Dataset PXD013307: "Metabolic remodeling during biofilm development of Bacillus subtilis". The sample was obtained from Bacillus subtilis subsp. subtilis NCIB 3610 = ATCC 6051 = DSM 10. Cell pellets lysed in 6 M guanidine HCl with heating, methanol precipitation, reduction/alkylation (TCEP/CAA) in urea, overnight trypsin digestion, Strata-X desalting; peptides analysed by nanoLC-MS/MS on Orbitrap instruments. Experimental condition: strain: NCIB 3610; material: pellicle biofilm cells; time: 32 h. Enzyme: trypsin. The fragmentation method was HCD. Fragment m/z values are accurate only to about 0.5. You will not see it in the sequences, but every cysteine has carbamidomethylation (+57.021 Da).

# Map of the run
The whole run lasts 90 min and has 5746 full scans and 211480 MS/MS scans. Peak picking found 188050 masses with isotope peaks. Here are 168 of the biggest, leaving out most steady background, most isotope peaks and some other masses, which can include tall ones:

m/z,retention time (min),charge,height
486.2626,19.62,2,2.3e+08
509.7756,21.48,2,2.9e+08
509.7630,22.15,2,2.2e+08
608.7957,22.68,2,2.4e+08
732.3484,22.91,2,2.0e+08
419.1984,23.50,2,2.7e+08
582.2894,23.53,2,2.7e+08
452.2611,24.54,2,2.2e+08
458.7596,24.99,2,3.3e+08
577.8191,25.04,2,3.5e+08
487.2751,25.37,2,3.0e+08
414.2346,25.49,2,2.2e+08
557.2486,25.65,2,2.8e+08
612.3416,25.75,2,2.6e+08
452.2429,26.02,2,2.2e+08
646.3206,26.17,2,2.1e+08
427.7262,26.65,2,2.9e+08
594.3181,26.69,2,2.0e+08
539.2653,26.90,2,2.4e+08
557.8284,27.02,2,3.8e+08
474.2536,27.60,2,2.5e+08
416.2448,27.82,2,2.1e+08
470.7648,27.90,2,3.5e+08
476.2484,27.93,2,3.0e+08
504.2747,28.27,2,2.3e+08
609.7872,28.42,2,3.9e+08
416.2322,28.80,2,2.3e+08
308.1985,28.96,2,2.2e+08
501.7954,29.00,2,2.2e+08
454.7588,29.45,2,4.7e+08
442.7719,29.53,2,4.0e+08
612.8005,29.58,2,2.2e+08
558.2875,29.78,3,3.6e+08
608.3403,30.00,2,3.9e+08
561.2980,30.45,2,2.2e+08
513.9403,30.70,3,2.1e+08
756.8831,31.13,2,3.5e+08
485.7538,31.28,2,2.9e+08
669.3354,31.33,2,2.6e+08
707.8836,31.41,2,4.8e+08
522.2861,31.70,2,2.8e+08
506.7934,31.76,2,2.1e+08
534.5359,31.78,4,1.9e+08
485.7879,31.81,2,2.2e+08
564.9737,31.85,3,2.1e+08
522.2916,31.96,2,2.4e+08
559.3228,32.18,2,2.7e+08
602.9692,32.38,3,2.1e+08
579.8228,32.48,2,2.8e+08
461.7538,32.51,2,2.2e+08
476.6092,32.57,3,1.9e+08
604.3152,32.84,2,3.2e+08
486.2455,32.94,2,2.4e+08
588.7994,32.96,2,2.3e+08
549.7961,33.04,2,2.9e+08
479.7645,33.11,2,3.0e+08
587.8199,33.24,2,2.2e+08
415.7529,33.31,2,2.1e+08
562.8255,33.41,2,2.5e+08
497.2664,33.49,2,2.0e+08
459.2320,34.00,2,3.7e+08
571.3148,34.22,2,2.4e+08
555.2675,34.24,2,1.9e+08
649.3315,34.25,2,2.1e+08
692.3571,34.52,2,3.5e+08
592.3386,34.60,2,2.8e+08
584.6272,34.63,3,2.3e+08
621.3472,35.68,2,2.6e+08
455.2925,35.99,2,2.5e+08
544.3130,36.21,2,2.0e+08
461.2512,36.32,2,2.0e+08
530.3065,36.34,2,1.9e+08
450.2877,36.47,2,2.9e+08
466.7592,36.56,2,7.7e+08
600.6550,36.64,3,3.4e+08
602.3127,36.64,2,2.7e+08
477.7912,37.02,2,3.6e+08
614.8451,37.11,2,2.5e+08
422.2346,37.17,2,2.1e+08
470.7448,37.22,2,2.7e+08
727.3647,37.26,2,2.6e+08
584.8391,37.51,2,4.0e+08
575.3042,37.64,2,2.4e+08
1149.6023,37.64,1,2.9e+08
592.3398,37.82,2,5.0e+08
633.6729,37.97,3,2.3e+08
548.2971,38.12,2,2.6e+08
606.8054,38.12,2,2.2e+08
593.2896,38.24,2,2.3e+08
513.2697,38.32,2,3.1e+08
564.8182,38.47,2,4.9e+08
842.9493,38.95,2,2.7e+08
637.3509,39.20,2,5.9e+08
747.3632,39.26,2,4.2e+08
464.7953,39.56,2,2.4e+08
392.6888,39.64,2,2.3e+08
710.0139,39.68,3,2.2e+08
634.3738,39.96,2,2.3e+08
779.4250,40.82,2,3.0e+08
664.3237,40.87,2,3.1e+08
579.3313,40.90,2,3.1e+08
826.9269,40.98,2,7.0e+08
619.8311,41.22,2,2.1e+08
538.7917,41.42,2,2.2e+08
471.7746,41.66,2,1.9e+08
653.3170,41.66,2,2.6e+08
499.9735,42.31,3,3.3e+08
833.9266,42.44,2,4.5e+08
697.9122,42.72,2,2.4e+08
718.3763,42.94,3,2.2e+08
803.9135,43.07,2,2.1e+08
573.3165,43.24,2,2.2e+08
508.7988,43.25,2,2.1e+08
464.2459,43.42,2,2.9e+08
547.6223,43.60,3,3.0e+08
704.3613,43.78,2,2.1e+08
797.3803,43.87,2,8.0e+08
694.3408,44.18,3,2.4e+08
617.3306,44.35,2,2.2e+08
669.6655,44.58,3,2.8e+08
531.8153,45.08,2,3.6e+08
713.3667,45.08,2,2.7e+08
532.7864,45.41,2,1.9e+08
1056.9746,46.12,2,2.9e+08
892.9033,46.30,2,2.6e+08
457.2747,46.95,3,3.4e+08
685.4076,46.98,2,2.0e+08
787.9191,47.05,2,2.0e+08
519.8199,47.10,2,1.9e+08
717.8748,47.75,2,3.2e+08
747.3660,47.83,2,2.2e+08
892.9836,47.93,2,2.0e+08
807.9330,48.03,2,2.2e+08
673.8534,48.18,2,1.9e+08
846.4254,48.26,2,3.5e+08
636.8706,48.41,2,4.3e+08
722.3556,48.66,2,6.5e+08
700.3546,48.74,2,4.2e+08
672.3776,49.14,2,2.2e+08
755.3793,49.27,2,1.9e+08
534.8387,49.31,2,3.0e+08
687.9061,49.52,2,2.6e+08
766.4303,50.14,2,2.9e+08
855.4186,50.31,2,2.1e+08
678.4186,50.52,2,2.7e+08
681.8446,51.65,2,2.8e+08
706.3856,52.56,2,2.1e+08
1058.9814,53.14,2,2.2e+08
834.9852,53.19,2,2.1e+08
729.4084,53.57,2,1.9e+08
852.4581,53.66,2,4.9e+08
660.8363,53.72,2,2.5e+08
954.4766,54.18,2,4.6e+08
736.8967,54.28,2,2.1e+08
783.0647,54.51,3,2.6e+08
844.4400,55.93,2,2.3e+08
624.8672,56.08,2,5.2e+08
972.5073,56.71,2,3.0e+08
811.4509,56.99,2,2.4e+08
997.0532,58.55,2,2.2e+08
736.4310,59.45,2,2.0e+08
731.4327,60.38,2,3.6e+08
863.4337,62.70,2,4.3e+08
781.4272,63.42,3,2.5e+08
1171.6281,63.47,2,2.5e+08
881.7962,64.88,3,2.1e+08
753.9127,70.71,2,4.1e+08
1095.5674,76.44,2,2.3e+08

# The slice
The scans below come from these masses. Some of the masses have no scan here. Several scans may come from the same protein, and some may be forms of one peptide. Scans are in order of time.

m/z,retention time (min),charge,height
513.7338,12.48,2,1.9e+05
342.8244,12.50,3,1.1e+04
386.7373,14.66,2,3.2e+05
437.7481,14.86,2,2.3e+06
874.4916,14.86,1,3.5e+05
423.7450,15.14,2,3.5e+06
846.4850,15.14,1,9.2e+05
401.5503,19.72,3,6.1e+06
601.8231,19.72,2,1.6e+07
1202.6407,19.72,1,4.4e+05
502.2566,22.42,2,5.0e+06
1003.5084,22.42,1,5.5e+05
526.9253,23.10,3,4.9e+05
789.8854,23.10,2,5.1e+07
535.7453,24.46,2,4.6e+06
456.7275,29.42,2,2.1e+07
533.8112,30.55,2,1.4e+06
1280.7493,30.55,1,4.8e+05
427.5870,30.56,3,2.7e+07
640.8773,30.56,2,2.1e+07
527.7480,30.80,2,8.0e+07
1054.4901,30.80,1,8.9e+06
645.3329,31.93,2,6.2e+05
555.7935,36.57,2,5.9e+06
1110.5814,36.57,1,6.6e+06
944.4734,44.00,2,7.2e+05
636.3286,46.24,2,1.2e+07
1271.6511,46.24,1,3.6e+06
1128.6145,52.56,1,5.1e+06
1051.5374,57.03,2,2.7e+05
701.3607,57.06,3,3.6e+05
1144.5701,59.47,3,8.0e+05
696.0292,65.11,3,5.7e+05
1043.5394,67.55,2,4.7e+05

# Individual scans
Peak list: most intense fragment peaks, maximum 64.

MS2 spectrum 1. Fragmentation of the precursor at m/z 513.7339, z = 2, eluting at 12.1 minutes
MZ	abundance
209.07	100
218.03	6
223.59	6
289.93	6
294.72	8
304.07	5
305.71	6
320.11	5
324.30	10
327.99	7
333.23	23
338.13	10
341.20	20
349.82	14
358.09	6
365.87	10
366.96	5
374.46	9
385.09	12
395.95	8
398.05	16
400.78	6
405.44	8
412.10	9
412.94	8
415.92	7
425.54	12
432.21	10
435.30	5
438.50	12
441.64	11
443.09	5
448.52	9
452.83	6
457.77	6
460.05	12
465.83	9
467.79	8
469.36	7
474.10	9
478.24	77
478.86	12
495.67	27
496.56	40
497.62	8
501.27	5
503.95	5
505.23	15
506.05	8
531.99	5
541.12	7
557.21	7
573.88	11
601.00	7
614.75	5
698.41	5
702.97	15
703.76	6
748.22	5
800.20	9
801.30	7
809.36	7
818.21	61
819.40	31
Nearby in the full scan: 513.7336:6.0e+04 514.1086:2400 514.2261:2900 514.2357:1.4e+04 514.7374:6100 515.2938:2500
Best candidate: AHDENNQAK
Chance of being right: 99%
Protein: Small ribosomal subunit protein uS17 (rpsQ, P12874)
Explained peaks:
218.03 → y2
460.05 → y4
702.97 → y6
818.21 → y7
478.24 → y8(2+)
209.07 → b2
341.20 → b6(2+)
809.36 → b7
327.99 → y3-18
443.09 → y4-17
557.21 → y5-17
800.20 → y7-18
819.40 → y7+i

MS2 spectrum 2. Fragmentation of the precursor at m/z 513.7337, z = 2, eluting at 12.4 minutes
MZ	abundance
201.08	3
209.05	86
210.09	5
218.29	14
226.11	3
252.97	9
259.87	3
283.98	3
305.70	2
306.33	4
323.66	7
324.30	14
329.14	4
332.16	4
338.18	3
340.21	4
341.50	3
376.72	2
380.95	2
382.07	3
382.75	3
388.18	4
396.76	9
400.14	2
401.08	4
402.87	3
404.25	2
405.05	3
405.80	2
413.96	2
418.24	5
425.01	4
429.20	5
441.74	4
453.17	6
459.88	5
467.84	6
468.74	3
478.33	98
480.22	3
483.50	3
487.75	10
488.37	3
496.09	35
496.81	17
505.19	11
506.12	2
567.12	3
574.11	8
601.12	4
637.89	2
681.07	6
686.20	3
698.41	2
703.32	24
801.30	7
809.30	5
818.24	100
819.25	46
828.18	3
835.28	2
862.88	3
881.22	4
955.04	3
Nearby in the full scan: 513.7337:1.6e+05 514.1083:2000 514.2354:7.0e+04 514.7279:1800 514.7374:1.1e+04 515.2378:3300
The same precursor as scan 1 and at about the same time. Shared peaks include scan 1's b2, b7, y2, y6, y7 and y8(2+).
Best candidate: AHDENNQAK
Chance of being right: 99%
Protein: Small ribosomal subunit protein uS17 (rpsQ, P12874)
Explained peaks:
218.29 → y2
574.11 → y5
703.32 → y6
818.24 → y7
478.33 → y8(2+)
209.05 → b2
324.30 → b3
453.17 → b4
567.12 → b5
681.07 → b6
809.30 → b7
201.08 → y2-17
329.14 → y3-17
801.30 → y7-17
819.25 → y7+i

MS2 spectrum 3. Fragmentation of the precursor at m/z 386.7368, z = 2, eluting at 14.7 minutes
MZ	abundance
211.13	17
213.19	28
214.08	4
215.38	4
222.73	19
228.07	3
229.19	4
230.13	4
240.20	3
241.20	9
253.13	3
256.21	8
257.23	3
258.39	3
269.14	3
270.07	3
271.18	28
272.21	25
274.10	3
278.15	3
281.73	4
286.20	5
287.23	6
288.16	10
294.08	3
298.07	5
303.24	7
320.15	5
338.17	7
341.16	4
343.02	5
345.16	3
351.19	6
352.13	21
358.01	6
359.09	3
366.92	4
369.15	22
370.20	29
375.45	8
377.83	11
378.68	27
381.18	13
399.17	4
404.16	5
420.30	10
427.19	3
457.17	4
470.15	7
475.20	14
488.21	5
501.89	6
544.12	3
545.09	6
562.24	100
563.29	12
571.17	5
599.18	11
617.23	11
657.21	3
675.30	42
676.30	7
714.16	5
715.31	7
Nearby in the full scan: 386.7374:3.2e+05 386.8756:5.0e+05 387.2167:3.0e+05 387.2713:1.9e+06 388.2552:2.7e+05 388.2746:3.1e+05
Best candidate: PLSATKR
Chance of being right: 99%
Protein: Small ribosomal subunit protein uS17 (rpsQ, P12874)
Explained peaks:
303.24 → y2
404.16 → y3
475.20 → y4
562.24 → y5
675.30 → y6
211.13 → b2
298.07 → b3
369.15 → b4
470.15 → b5
351.19 → b4-18
270.07 → a3
377.83 → prec-18(2+)
563.29 → y5+i
676.30 → y6+i

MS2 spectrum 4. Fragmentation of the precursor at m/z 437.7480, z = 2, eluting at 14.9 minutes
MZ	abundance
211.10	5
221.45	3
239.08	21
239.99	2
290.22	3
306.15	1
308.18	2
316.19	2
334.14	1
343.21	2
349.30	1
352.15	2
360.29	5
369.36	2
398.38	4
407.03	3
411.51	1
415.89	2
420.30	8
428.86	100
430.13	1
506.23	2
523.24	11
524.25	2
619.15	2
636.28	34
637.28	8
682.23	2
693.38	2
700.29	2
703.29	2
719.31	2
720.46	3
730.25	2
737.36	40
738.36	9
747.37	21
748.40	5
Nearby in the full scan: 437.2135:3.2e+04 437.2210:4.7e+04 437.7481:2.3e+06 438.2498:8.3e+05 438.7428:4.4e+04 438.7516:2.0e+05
Best candidate: HTLYGKR
Chance of being right: 99%
Protein: Small ribosomal subunit protein uS17 (rpsQ, P12874)
Explained peaks:
523.24 → y4
636.28 → y5
737.36 → y6
369.36 → y6(2+)
239.08 → b2
700.29 → b6
506.23 → y4-17
719.31 → y6-18
682.23 → b6-18
211.10 → a2
428.86 → prec-18(2+)
524.25 → y4+i
637.28 → y5+i
738.36 → y6+i

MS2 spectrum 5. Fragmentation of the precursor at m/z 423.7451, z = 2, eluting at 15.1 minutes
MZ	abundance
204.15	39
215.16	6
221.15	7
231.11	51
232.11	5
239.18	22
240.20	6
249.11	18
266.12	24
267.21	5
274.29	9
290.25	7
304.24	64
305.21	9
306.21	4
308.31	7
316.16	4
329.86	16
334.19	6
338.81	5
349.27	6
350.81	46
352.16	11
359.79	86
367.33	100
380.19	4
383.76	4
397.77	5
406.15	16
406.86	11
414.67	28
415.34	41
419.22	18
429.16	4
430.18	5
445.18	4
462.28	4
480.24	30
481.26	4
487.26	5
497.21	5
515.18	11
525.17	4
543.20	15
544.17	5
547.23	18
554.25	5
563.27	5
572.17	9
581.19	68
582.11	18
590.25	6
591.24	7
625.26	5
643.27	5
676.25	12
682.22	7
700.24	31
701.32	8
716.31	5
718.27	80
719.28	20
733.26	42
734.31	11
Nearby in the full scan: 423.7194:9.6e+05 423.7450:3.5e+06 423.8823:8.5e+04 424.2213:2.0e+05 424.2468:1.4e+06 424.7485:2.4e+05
Best candidate: KHTLYGK
Chance of being right: 99%
Protein: Small ribosomal subunit protein uS17 (rpsQ, P12874)
Explained peaks:
204.15 → y2
581.19 → y5
718.27 → y6
359.79 → y6(2+)
266.12 → b2
643.27 → b5
700.24 → b6
563.27 → y5-18
249.11 → b2-17
625.26 → b5-18
350.81 → b6(2+) or y6-18(2+)
367.33 → y3 or b3
480.24 → y4 or b4
414.67 → prec-18(2+)
582.11 → y5+i
701.32 → b6+i
719.28 → y6+i

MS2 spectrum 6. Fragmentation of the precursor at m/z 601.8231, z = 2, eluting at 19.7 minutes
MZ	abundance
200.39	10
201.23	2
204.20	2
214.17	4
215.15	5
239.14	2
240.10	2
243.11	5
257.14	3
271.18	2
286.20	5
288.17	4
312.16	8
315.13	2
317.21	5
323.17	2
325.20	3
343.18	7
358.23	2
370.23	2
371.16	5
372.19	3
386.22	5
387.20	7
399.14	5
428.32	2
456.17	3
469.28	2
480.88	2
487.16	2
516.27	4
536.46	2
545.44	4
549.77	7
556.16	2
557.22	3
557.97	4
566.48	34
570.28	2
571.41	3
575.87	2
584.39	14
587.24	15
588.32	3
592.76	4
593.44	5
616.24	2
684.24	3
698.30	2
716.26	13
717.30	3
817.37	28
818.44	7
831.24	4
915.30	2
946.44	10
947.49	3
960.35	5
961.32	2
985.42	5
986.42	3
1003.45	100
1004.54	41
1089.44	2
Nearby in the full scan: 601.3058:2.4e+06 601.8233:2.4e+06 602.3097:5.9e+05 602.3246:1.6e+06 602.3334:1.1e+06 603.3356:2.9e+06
Best candidate: AKGETEAEVIR
Chance of being right: 99%
Protein: Flotillin-like protein FloT (floT, O32076)
Explained peaks:
288.17 → y2
387.20 → y3
516.27 → y4
587.24 → y5
716.26 → y6
817.37 → y7
946.44 → y8
1003.45 → y9
566.48 → y10(2+)
257.14 → b3
386.22 → b4
487.16 → b5
616.24 → b6
915.30 → b9
271.18 → y2-17
370.23 → y3-17
570.28 → y5-17
698.30 → y6-18
985.42 → y9-18
239.14 → b3-18
469.28 → b5-18
358.23 → a4
592.76 → prec-18(2+)
717.30 → y6+i
818.44 → y7+i
947.49 → y8+i
1004.54 → y9+i

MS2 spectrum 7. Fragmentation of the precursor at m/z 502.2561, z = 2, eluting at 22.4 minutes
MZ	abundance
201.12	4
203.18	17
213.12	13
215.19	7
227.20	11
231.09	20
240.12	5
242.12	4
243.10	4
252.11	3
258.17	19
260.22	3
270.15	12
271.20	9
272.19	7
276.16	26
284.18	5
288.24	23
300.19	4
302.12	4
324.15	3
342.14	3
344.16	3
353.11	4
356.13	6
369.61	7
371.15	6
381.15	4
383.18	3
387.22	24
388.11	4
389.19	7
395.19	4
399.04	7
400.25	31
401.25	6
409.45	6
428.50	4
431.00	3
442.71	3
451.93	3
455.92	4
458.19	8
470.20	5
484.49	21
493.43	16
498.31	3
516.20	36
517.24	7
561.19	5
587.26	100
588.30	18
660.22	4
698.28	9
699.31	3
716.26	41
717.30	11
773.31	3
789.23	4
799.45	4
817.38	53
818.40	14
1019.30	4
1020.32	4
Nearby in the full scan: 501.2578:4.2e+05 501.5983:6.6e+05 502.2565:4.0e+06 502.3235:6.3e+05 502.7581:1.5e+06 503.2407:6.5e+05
Against scan 6, this peptide measures about 199.13 Da lighter. Shared peaks include scan 6's y2, y3, y4, y5 and y7.
Best candidate: GETEAEVIR
Chance of being right: 99%
Protein: Flotillin-like protein FloT (floT, O32076)
Explained peaks:
288.24 → y2
387.22 → y3
516.20 → y4
587.26 → y5
817.38 → y7
498.31 → y4-18
799.45 → y7-18
400.25 → y7-18(2+)
399.04 → b4-18
470.20 → b5-18
698.28 → b7-18
270.15 → y2-18 or b3-18
716.26 → y6 or b7
493.43 → prec-18(2+)
388.11 → y3+i
517.24 → y4+i
588.30 → y5+i
818.40 → y7+i

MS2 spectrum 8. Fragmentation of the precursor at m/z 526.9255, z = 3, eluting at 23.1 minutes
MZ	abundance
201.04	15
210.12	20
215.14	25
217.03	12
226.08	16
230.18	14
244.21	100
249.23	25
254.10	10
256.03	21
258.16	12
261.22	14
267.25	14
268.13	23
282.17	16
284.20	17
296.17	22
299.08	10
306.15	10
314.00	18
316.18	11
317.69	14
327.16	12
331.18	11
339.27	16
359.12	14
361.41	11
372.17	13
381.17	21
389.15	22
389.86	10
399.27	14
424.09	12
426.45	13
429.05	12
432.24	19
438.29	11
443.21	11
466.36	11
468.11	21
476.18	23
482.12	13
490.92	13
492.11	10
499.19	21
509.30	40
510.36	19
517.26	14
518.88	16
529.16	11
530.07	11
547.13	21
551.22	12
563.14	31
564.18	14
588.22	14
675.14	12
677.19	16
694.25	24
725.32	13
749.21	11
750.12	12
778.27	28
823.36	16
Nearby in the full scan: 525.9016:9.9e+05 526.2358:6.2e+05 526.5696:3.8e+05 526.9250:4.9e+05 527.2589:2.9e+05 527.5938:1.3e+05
Best candidate: ITVVDTGGSGESSGANK
Chance of being right: 90%
Protein: Flotillin-like protein FloT (floT, O32076)
Explained peaks:
261.22 → y2
389.15 → y4
476.18 → y5
563.14 → y6
749.21 → y8
215.14 → b2
244.21 → y2-17
296.17 → b3-18
372.17 → b8(2+) or y4-17
564.18 → y6+i

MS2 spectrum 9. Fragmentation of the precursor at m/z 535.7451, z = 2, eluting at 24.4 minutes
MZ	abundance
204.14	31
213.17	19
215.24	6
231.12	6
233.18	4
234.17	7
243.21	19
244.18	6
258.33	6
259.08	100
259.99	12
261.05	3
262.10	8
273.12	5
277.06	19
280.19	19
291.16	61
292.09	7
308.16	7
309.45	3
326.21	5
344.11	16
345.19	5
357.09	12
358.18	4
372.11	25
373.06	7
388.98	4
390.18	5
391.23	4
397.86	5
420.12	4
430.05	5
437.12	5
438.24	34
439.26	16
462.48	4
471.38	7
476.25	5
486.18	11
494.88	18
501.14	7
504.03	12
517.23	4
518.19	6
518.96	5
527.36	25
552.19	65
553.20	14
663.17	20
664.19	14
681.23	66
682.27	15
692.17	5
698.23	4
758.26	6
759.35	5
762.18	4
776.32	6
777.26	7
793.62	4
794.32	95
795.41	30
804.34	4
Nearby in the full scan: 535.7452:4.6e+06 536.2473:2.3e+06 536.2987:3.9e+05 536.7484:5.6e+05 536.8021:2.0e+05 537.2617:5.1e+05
Best candidate: EM(ox)LENFSGK
Chance of being right: 99%
Protein: Flotillin-like protein FloT (floT, O32076)
Explained peaks:
204.14 → y2
291.16 → y3
438.24 → y4
552.19 → y5
681.23 → y6
794.32 → y7
277.06 → b2
390.18 → b3
273.12 → y3-18
420.12 → y4-18
776.32 → y7-18
259.08 → b2-18
372.11 → b3-18
501.14 → b4-18
373.06 → b3-18+i
553.20 → y5+i
682.27 → y6+i
795.41 → y7+i

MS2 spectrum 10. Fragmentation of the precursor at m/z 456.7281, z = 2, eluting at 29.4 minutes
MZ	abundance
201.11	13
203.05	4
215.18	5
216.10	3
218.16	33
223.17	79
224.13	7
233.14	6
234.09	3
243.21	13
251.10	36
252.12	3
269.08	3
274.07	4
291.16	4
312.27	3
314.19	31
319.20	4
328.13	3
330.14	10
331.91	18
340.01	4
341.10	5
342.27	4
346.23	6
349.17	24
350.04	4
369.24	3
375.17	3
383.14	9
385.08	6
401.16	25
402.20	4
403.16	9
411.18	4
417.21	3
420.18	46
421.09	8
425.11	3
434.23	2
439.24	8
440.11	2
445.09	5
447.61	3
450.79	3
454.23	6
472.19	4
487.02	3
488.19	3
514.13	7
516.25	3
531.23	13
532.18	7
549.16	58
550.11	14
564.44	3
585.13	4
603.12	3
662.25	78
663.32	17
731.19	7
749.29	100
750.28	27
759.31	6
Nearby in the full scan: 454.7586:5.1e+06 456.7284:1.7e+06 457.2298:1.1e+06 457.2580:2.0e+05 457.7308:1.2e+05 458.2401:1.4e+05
Best candidate: YSIEAMAK
Chance of being right: 99%
Protein: Flotillin-like protein FloT (floT, O32076)
Explained peaks:
218.16 → y2
349.17 → y3
420.18 → y4
549.16 → y5
662.25 → y6
331.91 → y6(2+)
749.29 → y7
251.10 → b2
201.11 → y2-17
403.16 → y4-17
531.23 → y5-18
233.14 → b2-18
346.23 → b3-18
223.17 → a2
350.04 → y3+i
421.09 → y4+i
550.11 → y5+i
663.32 → y6+i
750.28 → y7+i

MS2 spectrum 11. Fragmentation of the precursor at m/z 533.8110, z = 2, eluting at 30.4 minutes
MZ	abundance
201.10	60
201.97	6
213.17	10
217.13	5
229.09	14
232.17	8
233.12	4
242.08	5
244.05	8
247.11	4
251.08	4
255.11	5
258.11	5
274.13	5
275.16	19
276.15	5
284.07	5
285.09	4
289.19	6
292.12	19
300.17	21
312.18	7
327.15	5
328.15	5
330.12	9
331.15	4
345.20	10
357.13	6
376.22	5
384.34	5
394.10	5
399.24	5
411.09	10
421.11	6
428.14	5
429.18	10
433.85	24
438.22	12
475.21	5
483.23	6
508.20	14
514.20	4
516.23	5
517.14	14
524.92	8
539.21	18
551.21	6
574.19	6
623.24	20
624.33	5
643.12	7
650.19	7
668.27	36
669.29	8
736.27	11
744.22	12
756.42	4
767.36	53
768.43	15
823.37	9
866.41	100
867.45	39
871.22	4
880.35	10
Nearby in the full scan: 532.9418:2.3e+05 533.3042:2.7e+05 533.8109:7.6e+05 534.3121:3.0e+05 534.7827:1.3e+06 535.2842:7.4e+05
Best candidate: TVVVETYKK
Chance of being right: 99%
Protein: Small ribosomal subunit protein uS17 (rpsQ, P12874)
Explained peaks:
275.16 → y2
438.22 → y3
539.21 → y4
668.27 → y5
767.36 → y6
866.41 → y7
433.85 → y7(2+)
483.23 → y8(2+)
201.10 → b2
300.17 → b3
399.24 → b4
258.11 → y2-17
421.11 → y3-17
524.92 → prec-18(2+)
669.29 → y5+i
768.43 → y6+i
867.45 → y7+i

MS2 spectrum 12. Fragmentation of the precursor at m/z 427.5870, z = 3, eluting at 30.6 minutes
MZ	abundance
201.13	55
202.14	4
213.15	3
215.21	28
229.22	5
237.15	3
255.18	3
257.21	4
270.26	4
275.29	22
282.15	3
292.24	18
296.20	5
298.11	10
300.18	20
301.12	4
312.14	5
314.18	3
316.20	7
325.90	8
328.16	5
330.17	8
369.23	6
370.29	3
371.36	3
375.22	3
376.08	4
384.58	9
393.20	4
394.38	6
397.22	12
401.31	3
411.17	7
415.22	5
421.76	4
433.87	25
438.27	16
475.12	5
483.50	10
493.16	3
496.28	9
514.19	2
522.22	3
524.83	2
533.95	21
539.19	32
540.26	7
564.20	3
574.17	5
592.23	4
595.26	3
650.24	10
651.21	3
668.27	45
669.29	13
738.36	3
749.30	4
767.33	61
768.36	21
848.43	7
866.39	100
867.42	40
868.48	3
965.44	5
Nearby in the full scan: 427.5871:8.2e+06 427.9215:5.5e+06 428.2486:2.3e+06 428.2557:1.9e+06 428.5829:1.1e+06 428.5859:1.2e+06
Compared with scan 11, this peptide measures about 214.13 Da heavier. The two peak together, so the shorter may have broken off the longer in the ion source. Shared peaks include that scan's y2, y3, y4, y5, y6, y7, y7(2+) and y8(2+). Shifted by that mass: that scan's b2 to 415.22 (b4 here), b3 to 514.19 (b5 here).
Best candidate: TITVVVETYKK
Chance of being right: 99%
Protein: Small ribosomal subunit protein uS17 (rpsQ, P12874)
Explained peaks:
275.29 → y2
438.27 → y3
539.19 → y4
668.27 → y5
767.33 → y6
384.58 → y6(2+)
866.39 → y7
433.87 → y7(2+)
965.44 → y8
483.50 → y8(2+)
533.95 → y9(2+)
215.21 → b2
316.20 → b3
415.22 → b4
514.19 → b5
522.22 → y4-17
650.24 → y5-18
397.22 → b4-18
496.28 → b5-18
298.11 → b3-18 or b6-18(2+)
540.26 → y4+i
651.21 → y5-18+i
669.29 → y5+i
768.36 → y6+i
867.42 → y7+i

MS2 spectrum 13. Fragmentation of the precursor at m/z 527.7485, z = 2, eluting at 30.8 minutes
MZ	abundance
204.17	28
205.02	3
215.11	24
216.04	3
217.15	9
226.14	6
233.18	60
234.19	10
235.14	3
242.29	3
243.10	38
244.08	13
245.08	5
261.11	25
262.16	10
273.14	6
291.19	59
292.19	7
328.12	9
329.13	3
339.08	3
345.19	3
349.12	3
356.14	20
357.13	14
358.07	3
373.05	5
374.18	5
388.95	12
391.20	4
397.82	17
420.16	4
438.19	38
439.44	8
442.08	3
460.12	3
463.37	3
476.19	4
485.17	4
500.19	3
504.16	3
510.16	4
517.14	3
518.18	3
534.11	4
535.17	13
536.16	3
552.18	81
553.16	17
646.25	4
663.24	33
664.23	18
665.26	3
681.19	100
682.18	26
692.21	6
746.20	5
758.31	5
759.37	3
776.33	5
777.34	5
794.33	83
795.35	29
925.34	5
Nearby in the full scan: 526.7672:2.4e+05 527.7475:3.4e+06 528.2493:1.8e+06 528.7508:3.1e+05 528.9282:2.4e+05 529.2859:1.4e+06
Relative to scan 9, the neutral mass is about 15.99 Da lighter. Shared peaks include scan 9's y2, y3, y4, y5, y6 and y7. Shifted by that mass: that scan's b2 to 261.11.
Best candidate: EMLENFSGK
Chance of being right: 99%
Protein: Flotillin-like protein FloT (floT, O32076)
Explained peaks:
204.17 → y2
291.19 → y3
438.19 → y4
552.18 → y5
681.19 → y6
794.33 → y7
397.82 → y7(2+)
925.34 → y8
261.11 → b2
273.14 → y3-18
420.16 → y4-18
535.17 → y5-17
776.33 → y7-18
243.10 → b2-18
356.14 → b3-18
485.17 → b4-18
746.20 → b6-18
233.18 → a2
536.16 → y5-17+i
553.16 → y5+i
682.18 → y6+i
795.35 → y7+i

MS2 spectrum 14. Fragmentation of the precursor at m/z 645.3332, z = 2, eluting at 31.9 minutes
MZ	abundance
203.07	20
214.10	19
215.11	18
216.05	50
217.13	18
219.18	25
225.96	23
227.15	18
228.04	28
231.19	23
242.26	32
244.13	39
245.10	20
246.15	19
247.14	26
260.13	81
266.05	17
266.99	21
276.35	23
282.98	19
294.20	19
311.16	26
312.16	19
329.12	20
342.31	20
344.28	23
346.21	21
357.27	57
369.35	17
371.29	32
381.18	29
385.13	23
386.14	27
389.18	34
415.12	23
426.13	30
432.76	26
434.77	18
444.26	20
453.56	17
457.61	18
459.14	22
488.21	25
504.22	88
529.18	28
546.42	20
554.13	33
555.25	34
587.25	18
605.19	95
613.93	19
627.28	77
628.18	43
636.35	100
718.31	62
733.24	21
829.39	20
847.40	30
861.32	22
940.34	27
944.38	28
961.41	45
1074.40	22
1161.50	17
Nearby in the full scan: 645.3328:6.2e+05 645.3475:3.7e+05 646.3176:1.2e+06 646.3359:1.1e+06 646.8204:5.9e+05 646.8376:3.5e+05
Best candidate: QSINELTN(deam)EIK
Chance of being right: 99%
Protein: Flotillin-like protein FloT (floT, O32076)
Explained peaks:
260.13 → y2
389.18 → y3
504.22 → y4
605.19 → y5
718.31 → y6
847.40 → y7
961.41 → y8
1074.40 → y9
1161.50 → y10
216.05 → b2
329.12 → b3
587.25 → y5-18
829.39 → y7-18
944.38 → y8-17
311.16 → b3-18
426.13 → b4-17
415.12 → a4 or y7-18(2+)
636.35 → prec-18(2+)

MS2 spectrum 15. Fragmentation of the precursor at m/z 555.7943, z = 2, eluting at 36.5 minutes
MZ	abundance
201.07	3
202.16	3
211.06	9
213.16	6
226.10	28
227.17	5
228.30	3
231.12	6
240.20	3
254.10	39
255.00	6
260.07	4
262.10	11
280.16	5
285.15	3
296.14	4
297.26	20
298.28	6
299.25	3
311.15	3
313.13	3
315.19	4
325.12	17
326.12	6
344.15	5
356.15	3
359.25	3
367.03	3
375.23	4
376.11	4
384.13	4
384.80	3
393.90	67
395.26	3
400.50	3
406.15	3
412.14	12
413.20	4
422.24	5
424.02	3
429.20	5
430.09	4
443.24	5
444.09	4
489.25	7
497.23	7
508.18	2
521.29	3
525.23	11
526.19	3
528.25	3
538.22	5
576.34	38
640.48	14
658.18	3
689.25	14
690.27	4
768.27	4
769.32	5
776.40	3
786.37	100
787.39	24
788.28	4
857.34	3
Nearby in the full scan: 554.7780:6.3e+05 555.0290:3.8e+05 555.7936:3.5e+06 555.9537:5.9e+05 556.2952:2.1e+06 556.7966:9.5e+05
Best candidate: (pyro)-QAAAPLSNIDK
Chance of being right: 99%
Protein: Flotillin-like protein FloT (floT, O32076)
Explained peaks:
262.10 → y2
375.23 → y3
489.25 → y4
576.34 → y5
689.25 → y6
786.37 → y7
393.90 → y7(2+)
254.10 → b3
325.12 → b4
422.24 → b5
226.10 → a3
297.26 → a4
690.27 → y6+i
787.39 → y7+i

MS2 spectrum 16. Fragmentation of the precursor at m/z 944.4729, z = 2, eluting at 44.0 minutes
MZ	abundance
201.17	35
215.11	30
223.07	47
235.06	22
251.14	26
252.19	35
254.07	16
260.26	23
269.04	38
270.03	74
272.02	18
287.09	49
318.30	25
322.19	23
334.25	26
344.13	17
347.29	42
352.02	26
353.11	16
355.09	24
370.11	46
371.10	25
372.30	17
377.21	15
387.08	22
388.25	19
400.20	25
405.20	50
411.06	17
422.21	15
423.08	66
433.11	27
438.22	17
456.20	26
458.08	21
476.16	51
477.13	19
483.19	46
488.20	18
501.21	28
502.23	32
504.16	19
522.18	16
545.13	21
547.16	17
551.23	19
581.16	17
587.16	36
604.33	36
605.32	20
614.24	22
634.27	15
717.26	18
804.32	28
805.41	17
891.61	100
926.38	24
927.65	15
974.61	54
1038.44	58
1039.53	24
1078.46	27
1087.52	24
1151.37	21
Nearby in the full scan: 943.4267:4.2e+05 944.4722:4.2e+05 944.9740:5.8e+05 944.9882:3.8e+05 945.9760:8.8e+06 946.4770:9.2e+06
Best candidate: VTSYATNLM(ox)SSLQESLK
Chance of being right: 99%
Protein: Flotillin-like protein FloT (floT, O32076)
Explained peaks:
347.29 → y3
476.16 → y4
604.33 → y5
717.26 → y6
804.32 → y7
891.61 → y8
1038.44 → y9
1151.37 → y10
201.17 → b2
522.18 → b5
270.03 → b3-18
433.11 → b4-18
504.16 → b5-18
260.26 → y2 or a3
477.13 → y4+i
805.41 → y7+i
1039.53 → y9+i

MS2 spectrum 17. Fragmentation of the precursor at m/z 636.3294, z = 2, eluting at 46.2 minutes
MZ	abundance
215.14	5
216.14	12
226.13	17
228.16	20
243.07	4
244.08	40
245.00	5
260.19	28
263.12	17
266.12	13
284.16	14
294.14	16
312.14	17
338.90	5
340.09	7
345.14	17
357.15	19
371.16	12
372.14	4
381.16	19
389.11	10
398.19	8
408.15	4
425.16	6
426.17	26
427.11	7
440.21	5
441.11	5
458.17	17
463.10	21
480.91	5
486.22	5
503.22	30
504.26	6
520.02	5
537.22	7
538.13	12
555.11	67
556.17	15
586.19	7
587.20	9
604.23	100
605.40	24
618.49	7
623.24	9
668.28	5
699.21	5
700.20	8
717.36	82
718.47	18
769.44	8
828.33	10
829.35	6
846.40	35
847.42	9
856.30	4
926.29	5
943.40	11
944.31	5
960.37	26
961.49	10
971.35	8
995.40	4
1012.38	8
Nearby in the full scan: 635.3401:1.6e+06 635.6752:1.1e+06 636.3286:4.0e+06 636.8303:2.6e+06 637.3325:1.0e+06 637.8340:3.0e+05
Best candidate: (pyro)-QSINELTNEIK
Chance of being right: 99%
Protein: Flotillin-like protein FloT (floT, O32076)
Explained peaks:
260.19 → y2
389.11 → y3
503.22 → y4
604.23 → y5
717.36 → y6
846.40 → y7
960.37 → y8
480.91 → y8(2+)
312.14 → b3
426.17 → b4
555.11 → b5
668.28 → b6
769.44 → b7
1012.38 → b9
243.07 → y2-17
371.16 → y3-18
486.22 → y4-17
586.19 → y5-18
587.20 → y5-17
943.40 → y8-17
294.14 → b3-18
408.15 → b4-18
538.13 → b5-17
995.40 → b9-17
284.16 → a3
398.19 → a4
427.11 → b4+i
504.26 → y4+i
556.17 → b5+i
605.40 → y5+i
718.47 → y6+i
847.42 → y7+i
944.31 → y8-17+i
961.49 → y8+i

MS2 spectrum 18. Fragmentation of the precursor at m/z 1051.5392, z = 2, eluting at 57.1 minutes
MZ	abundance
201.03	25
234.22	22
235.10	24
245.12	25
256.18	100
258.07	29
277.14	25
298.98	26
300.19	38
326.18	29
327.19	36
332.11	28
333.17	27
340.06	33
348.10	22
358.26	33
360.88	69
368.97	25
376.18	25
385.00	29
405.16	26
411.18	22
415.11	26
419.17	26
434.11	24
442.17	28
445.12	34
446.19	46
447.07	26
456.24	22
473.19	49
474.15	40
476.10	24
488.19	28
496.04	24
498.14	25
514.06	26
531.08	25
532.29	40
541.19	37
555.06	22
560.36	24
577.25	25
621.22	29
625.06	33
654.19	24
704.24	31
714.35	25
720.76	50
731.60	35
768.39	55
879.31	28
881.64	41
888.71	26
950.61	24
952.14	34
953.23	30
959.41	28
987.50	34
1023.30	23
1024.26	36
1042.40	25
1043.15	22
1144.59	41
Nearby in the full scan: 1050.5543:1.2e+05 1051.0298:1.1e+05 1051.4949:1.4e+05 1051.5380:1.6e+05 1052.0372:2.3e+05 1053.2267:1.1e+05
Best candidate: IAAAFEQYGQAAIFDM(ox)IVK
Chance of being right: 99%
Protein: Flotillin-like protein FloT (floT, O32076)
Explained peaks:
621.22 → y5
768.39 → y6
881.64 → y7
1023.30 → y9
888.71 → y15(2+)
959.41 → y17(2+)
256.18 → b3
327.19 → b4
731.60 → b7
488.19 → y4-18
456.24 → b5-18
714.35 → b7-17
1042.40 → prec-18(2+)

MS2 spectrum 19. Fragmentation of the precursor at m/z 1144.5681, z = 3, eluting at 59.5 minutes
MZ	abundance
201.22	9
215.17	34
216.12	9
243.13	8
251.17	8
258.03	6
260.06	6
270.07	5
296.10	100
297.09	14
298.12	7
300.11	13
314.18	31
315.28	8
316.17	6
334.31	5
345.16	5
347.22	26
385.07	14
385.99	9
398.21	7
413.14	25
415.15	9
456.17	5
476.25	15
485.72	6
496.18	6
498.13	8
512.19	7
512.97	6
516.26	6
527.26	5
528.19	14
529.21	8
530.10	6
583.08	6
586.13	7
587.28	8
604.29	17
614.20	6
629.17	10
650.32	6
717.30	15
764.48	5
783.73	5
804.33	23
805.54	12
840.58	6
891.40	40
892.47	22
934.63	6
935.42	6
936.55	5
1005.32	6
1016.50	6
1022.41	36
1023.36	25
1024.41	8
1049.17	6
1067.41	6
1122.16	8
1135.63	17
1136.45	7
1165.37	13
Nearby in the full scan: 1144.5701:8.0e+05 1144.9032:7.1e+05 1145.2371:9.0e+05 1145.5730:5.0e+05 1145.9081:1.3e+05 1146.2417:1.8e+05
Relative to scan 16, this peptide measures about 1543.75 Da heavier. Shared peaks include that scan's y3, y4, y5, y6, y7 and y8.
Best candidate: ITVVDTGGSGESSGANKVTSYATNLMSSLQESLK
Chance of being right: 99%
Protein: Flotillin-like protein FloT (floT, O32076)
Explained peaks:
260.06 → y2
347.22 → y3
476.25 → y4
604.29 → y5
717.30 → y6
804.33 → y7
891.40 → y8
1022.41 → y9
1135.63 → y10
1165.37 → y22(2+)
215.17 → b2
314.18 → b3
413.14 → b4
528.19 → b5
629.17 → b6
1016.50 → b11
243.13 → y2-17
587.28 → y5-17
296.10 → b3-18
892.47 → y8+i
1023.36 → y9+i
1136.45 → y10+i

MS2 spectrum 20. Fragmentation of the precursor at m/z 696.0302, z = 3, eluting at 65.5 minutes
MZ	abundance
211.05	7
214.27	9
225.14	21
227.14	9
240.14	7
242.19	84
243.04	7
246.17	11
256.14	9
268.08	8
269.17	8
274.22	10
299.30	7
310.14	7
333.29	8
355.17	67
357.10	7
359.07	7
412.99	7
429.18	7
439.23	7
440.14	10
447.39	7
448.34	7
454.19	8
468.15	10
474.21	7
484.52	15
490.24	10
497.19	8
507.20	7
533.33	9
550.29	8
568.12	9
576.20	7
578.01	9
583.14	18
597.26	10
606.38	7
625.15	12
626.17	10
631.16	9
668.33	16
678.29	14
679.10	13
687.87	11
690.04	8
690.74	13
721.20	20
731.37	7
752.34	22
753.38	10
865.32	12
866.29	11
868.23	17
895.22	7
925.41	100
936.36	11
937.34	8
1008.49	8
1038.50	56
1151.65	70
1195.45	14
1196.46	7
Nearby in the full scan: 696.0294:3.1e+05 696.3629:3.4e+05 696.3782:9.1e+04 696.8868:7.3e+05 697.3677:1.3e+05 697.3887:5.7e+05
Relative to scan 18, the neutral mass is about 16.00 Da lighter. Recurring here: that scan's b3 and b7. Moved by the same mass: that scan's y6 to 752.34, y7 to 865.32.
Best candidate: IAAAFEQYGQAAIFDMIVK
Chance of being right: 90%
Protein: Flotillin-like protein FloT (floT, O32076)
Explained peaks:
246.17 → y2
359.07 → y3
490.24 → y4
752.34 → y6
865.32 → y7
936.36 → y8
568.12 → y10(2+)
597.26 → y11(2+)
678.29 → y12(2+)
256.14 → b3
474.21 → b5
731.37 → b7
668.33 → b13(2+)
690.04 → prec-18(3+)
753.38 → y6+i
937.34 → y8+i

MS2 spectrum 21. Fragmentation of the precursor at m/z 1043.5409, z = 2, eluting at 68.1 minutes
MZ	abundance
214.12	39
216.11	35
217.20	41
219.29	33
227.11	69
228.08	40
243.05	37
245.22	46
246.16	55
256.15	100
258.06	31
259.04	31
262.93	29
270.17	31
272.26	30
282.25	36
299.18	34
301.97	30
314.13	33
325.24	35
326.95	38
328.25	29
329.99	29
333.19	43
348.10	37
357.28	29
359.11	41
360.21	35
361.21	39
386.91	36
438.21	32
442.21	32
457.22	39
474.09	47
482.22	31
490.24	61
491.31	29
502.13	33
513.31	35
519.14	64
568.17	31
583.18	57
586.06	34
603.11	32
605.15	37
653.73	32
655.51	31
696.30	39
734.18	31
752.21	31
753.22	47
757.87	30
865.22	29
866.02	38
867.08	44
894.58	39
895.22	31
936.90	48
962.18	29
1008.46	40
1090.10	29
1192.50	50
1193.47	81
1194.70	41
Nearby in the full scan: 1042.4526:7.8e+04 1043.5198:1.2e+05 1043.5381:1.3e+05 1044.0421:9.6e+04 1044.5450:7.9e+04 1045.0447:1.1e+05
The same neutral mass as scan 20, in a different charge state, but 3 min later. Shared peaks include scan 20's b3, b5, y2, y3, y4, y6 and y7.
Best candidate: IAAAFEQYGQAAIFDMIVK
Chance of being right: 99%
Protein: Flotillin-like protein FloT (floT, O32076)
Explained peaks:
246.16 → y2
359.11 → y3
490.24 → y4
605.15 → y5
752.21 → y6
865.22 → y7
1192.50 → y11
256.15 → b3
474.09 → b5
603.11 → b6
894.58 → b8

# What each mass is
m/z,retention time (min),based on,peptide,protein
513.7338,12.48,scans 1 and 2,AHDENNQAK,rpsQ
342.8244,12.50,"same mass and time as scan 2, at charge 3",AHDENNQAK,rpsQ
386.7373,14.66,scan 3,PLSATKR,rpsQ
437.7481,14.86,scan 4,HTLYGKR,rpsQ
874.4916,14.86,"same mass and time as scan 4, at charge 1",HTLYGKR,rpsQ
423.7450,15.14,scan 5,KHTLYGK,rpsQ
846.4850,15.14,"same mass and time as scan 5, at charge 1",KHTLYGK,rpsQ
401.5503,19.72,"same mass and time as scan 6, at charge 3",AKGETEAEVIR,floT
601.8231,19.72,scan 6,AKGETEAEVIR,floT
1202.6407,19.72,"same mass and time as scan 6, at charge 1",AKGETEAEVIR,floT
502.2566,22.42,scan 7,GETEAEVIR,floT
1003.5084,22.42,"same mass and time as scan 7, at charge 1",GETEAEVIR,floT
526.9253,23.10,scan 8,ITVVDTGGSGESSGANK,floT
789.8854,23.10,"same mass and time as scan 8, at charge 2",ITVVDTGGSGESSGANK,floT
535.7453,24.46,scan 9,EM(ox)LENFSGK,floT
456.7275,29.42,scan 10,YSIEAMAK,floT
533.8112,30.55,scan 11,TVVVETYKK,rpsQ
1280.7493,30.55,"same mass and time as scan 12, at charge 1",TITVVVETYKK,rpsQ
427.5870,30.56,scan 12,TITVVVETYKK,rpsQ
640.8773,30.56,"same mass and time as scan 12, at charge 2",TITVVVETYKK,rpsQ
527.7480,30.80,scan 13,EMLENFSGK,floT
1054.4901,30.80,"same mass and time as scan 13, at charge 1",EMLENFSGK,floT
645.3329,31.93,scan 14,QSINELTN(deam)EIK,floT
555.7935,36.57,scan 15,(pyro)-QAAAPLSNIDK,floT
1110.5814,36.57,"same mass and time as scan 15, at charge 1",(pyro)-QAAAPLSNIDK,floT
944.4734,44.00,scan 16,VTSYATNLM(ox)SSLQESLK,floT
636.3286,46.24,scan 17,(pyro)-QSINELTNEIK,floT
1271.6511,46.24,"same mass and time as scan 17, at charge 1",(pyro)-QSINELTNEIK,floT
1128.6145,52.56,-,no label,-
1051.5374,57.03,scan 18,IAAAFEQYGQAAIFDM(ox)IVK,floT
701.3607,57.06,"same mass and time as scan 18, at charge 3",IAAAFEQYGQAAIFDM(ox)IVK,floT
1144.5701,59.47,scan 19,ITVVDTGGSGESSGANKVTSYATNLMSSLQESLK,floT
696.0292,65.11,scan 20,IAAAFEQYGQAAIFDMIVK,floT
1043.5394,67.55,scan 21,IAAAFEQYGQAAIFDMIVK,floT

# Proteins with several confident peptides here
- Scans 1, 2, 3, 4, 5, 11 and 12: 6 peptides of Small ribosomal subunit protein uS17 (rpsQ, P12874). These scans cover residues 22-39, 48-56 and 68-74 of its 87 residues.
- Scans 6, 7, 8, 9, 10, 13, 14, 15, 16, 17, 18, 19, 20 and 21: 10 peptides of Flotillin-like protein FloT (floT, O32076). These scans cover residues 349-356, 375-385, 398-416, 424-468, 477-485 and 490-500 of its 509 residues.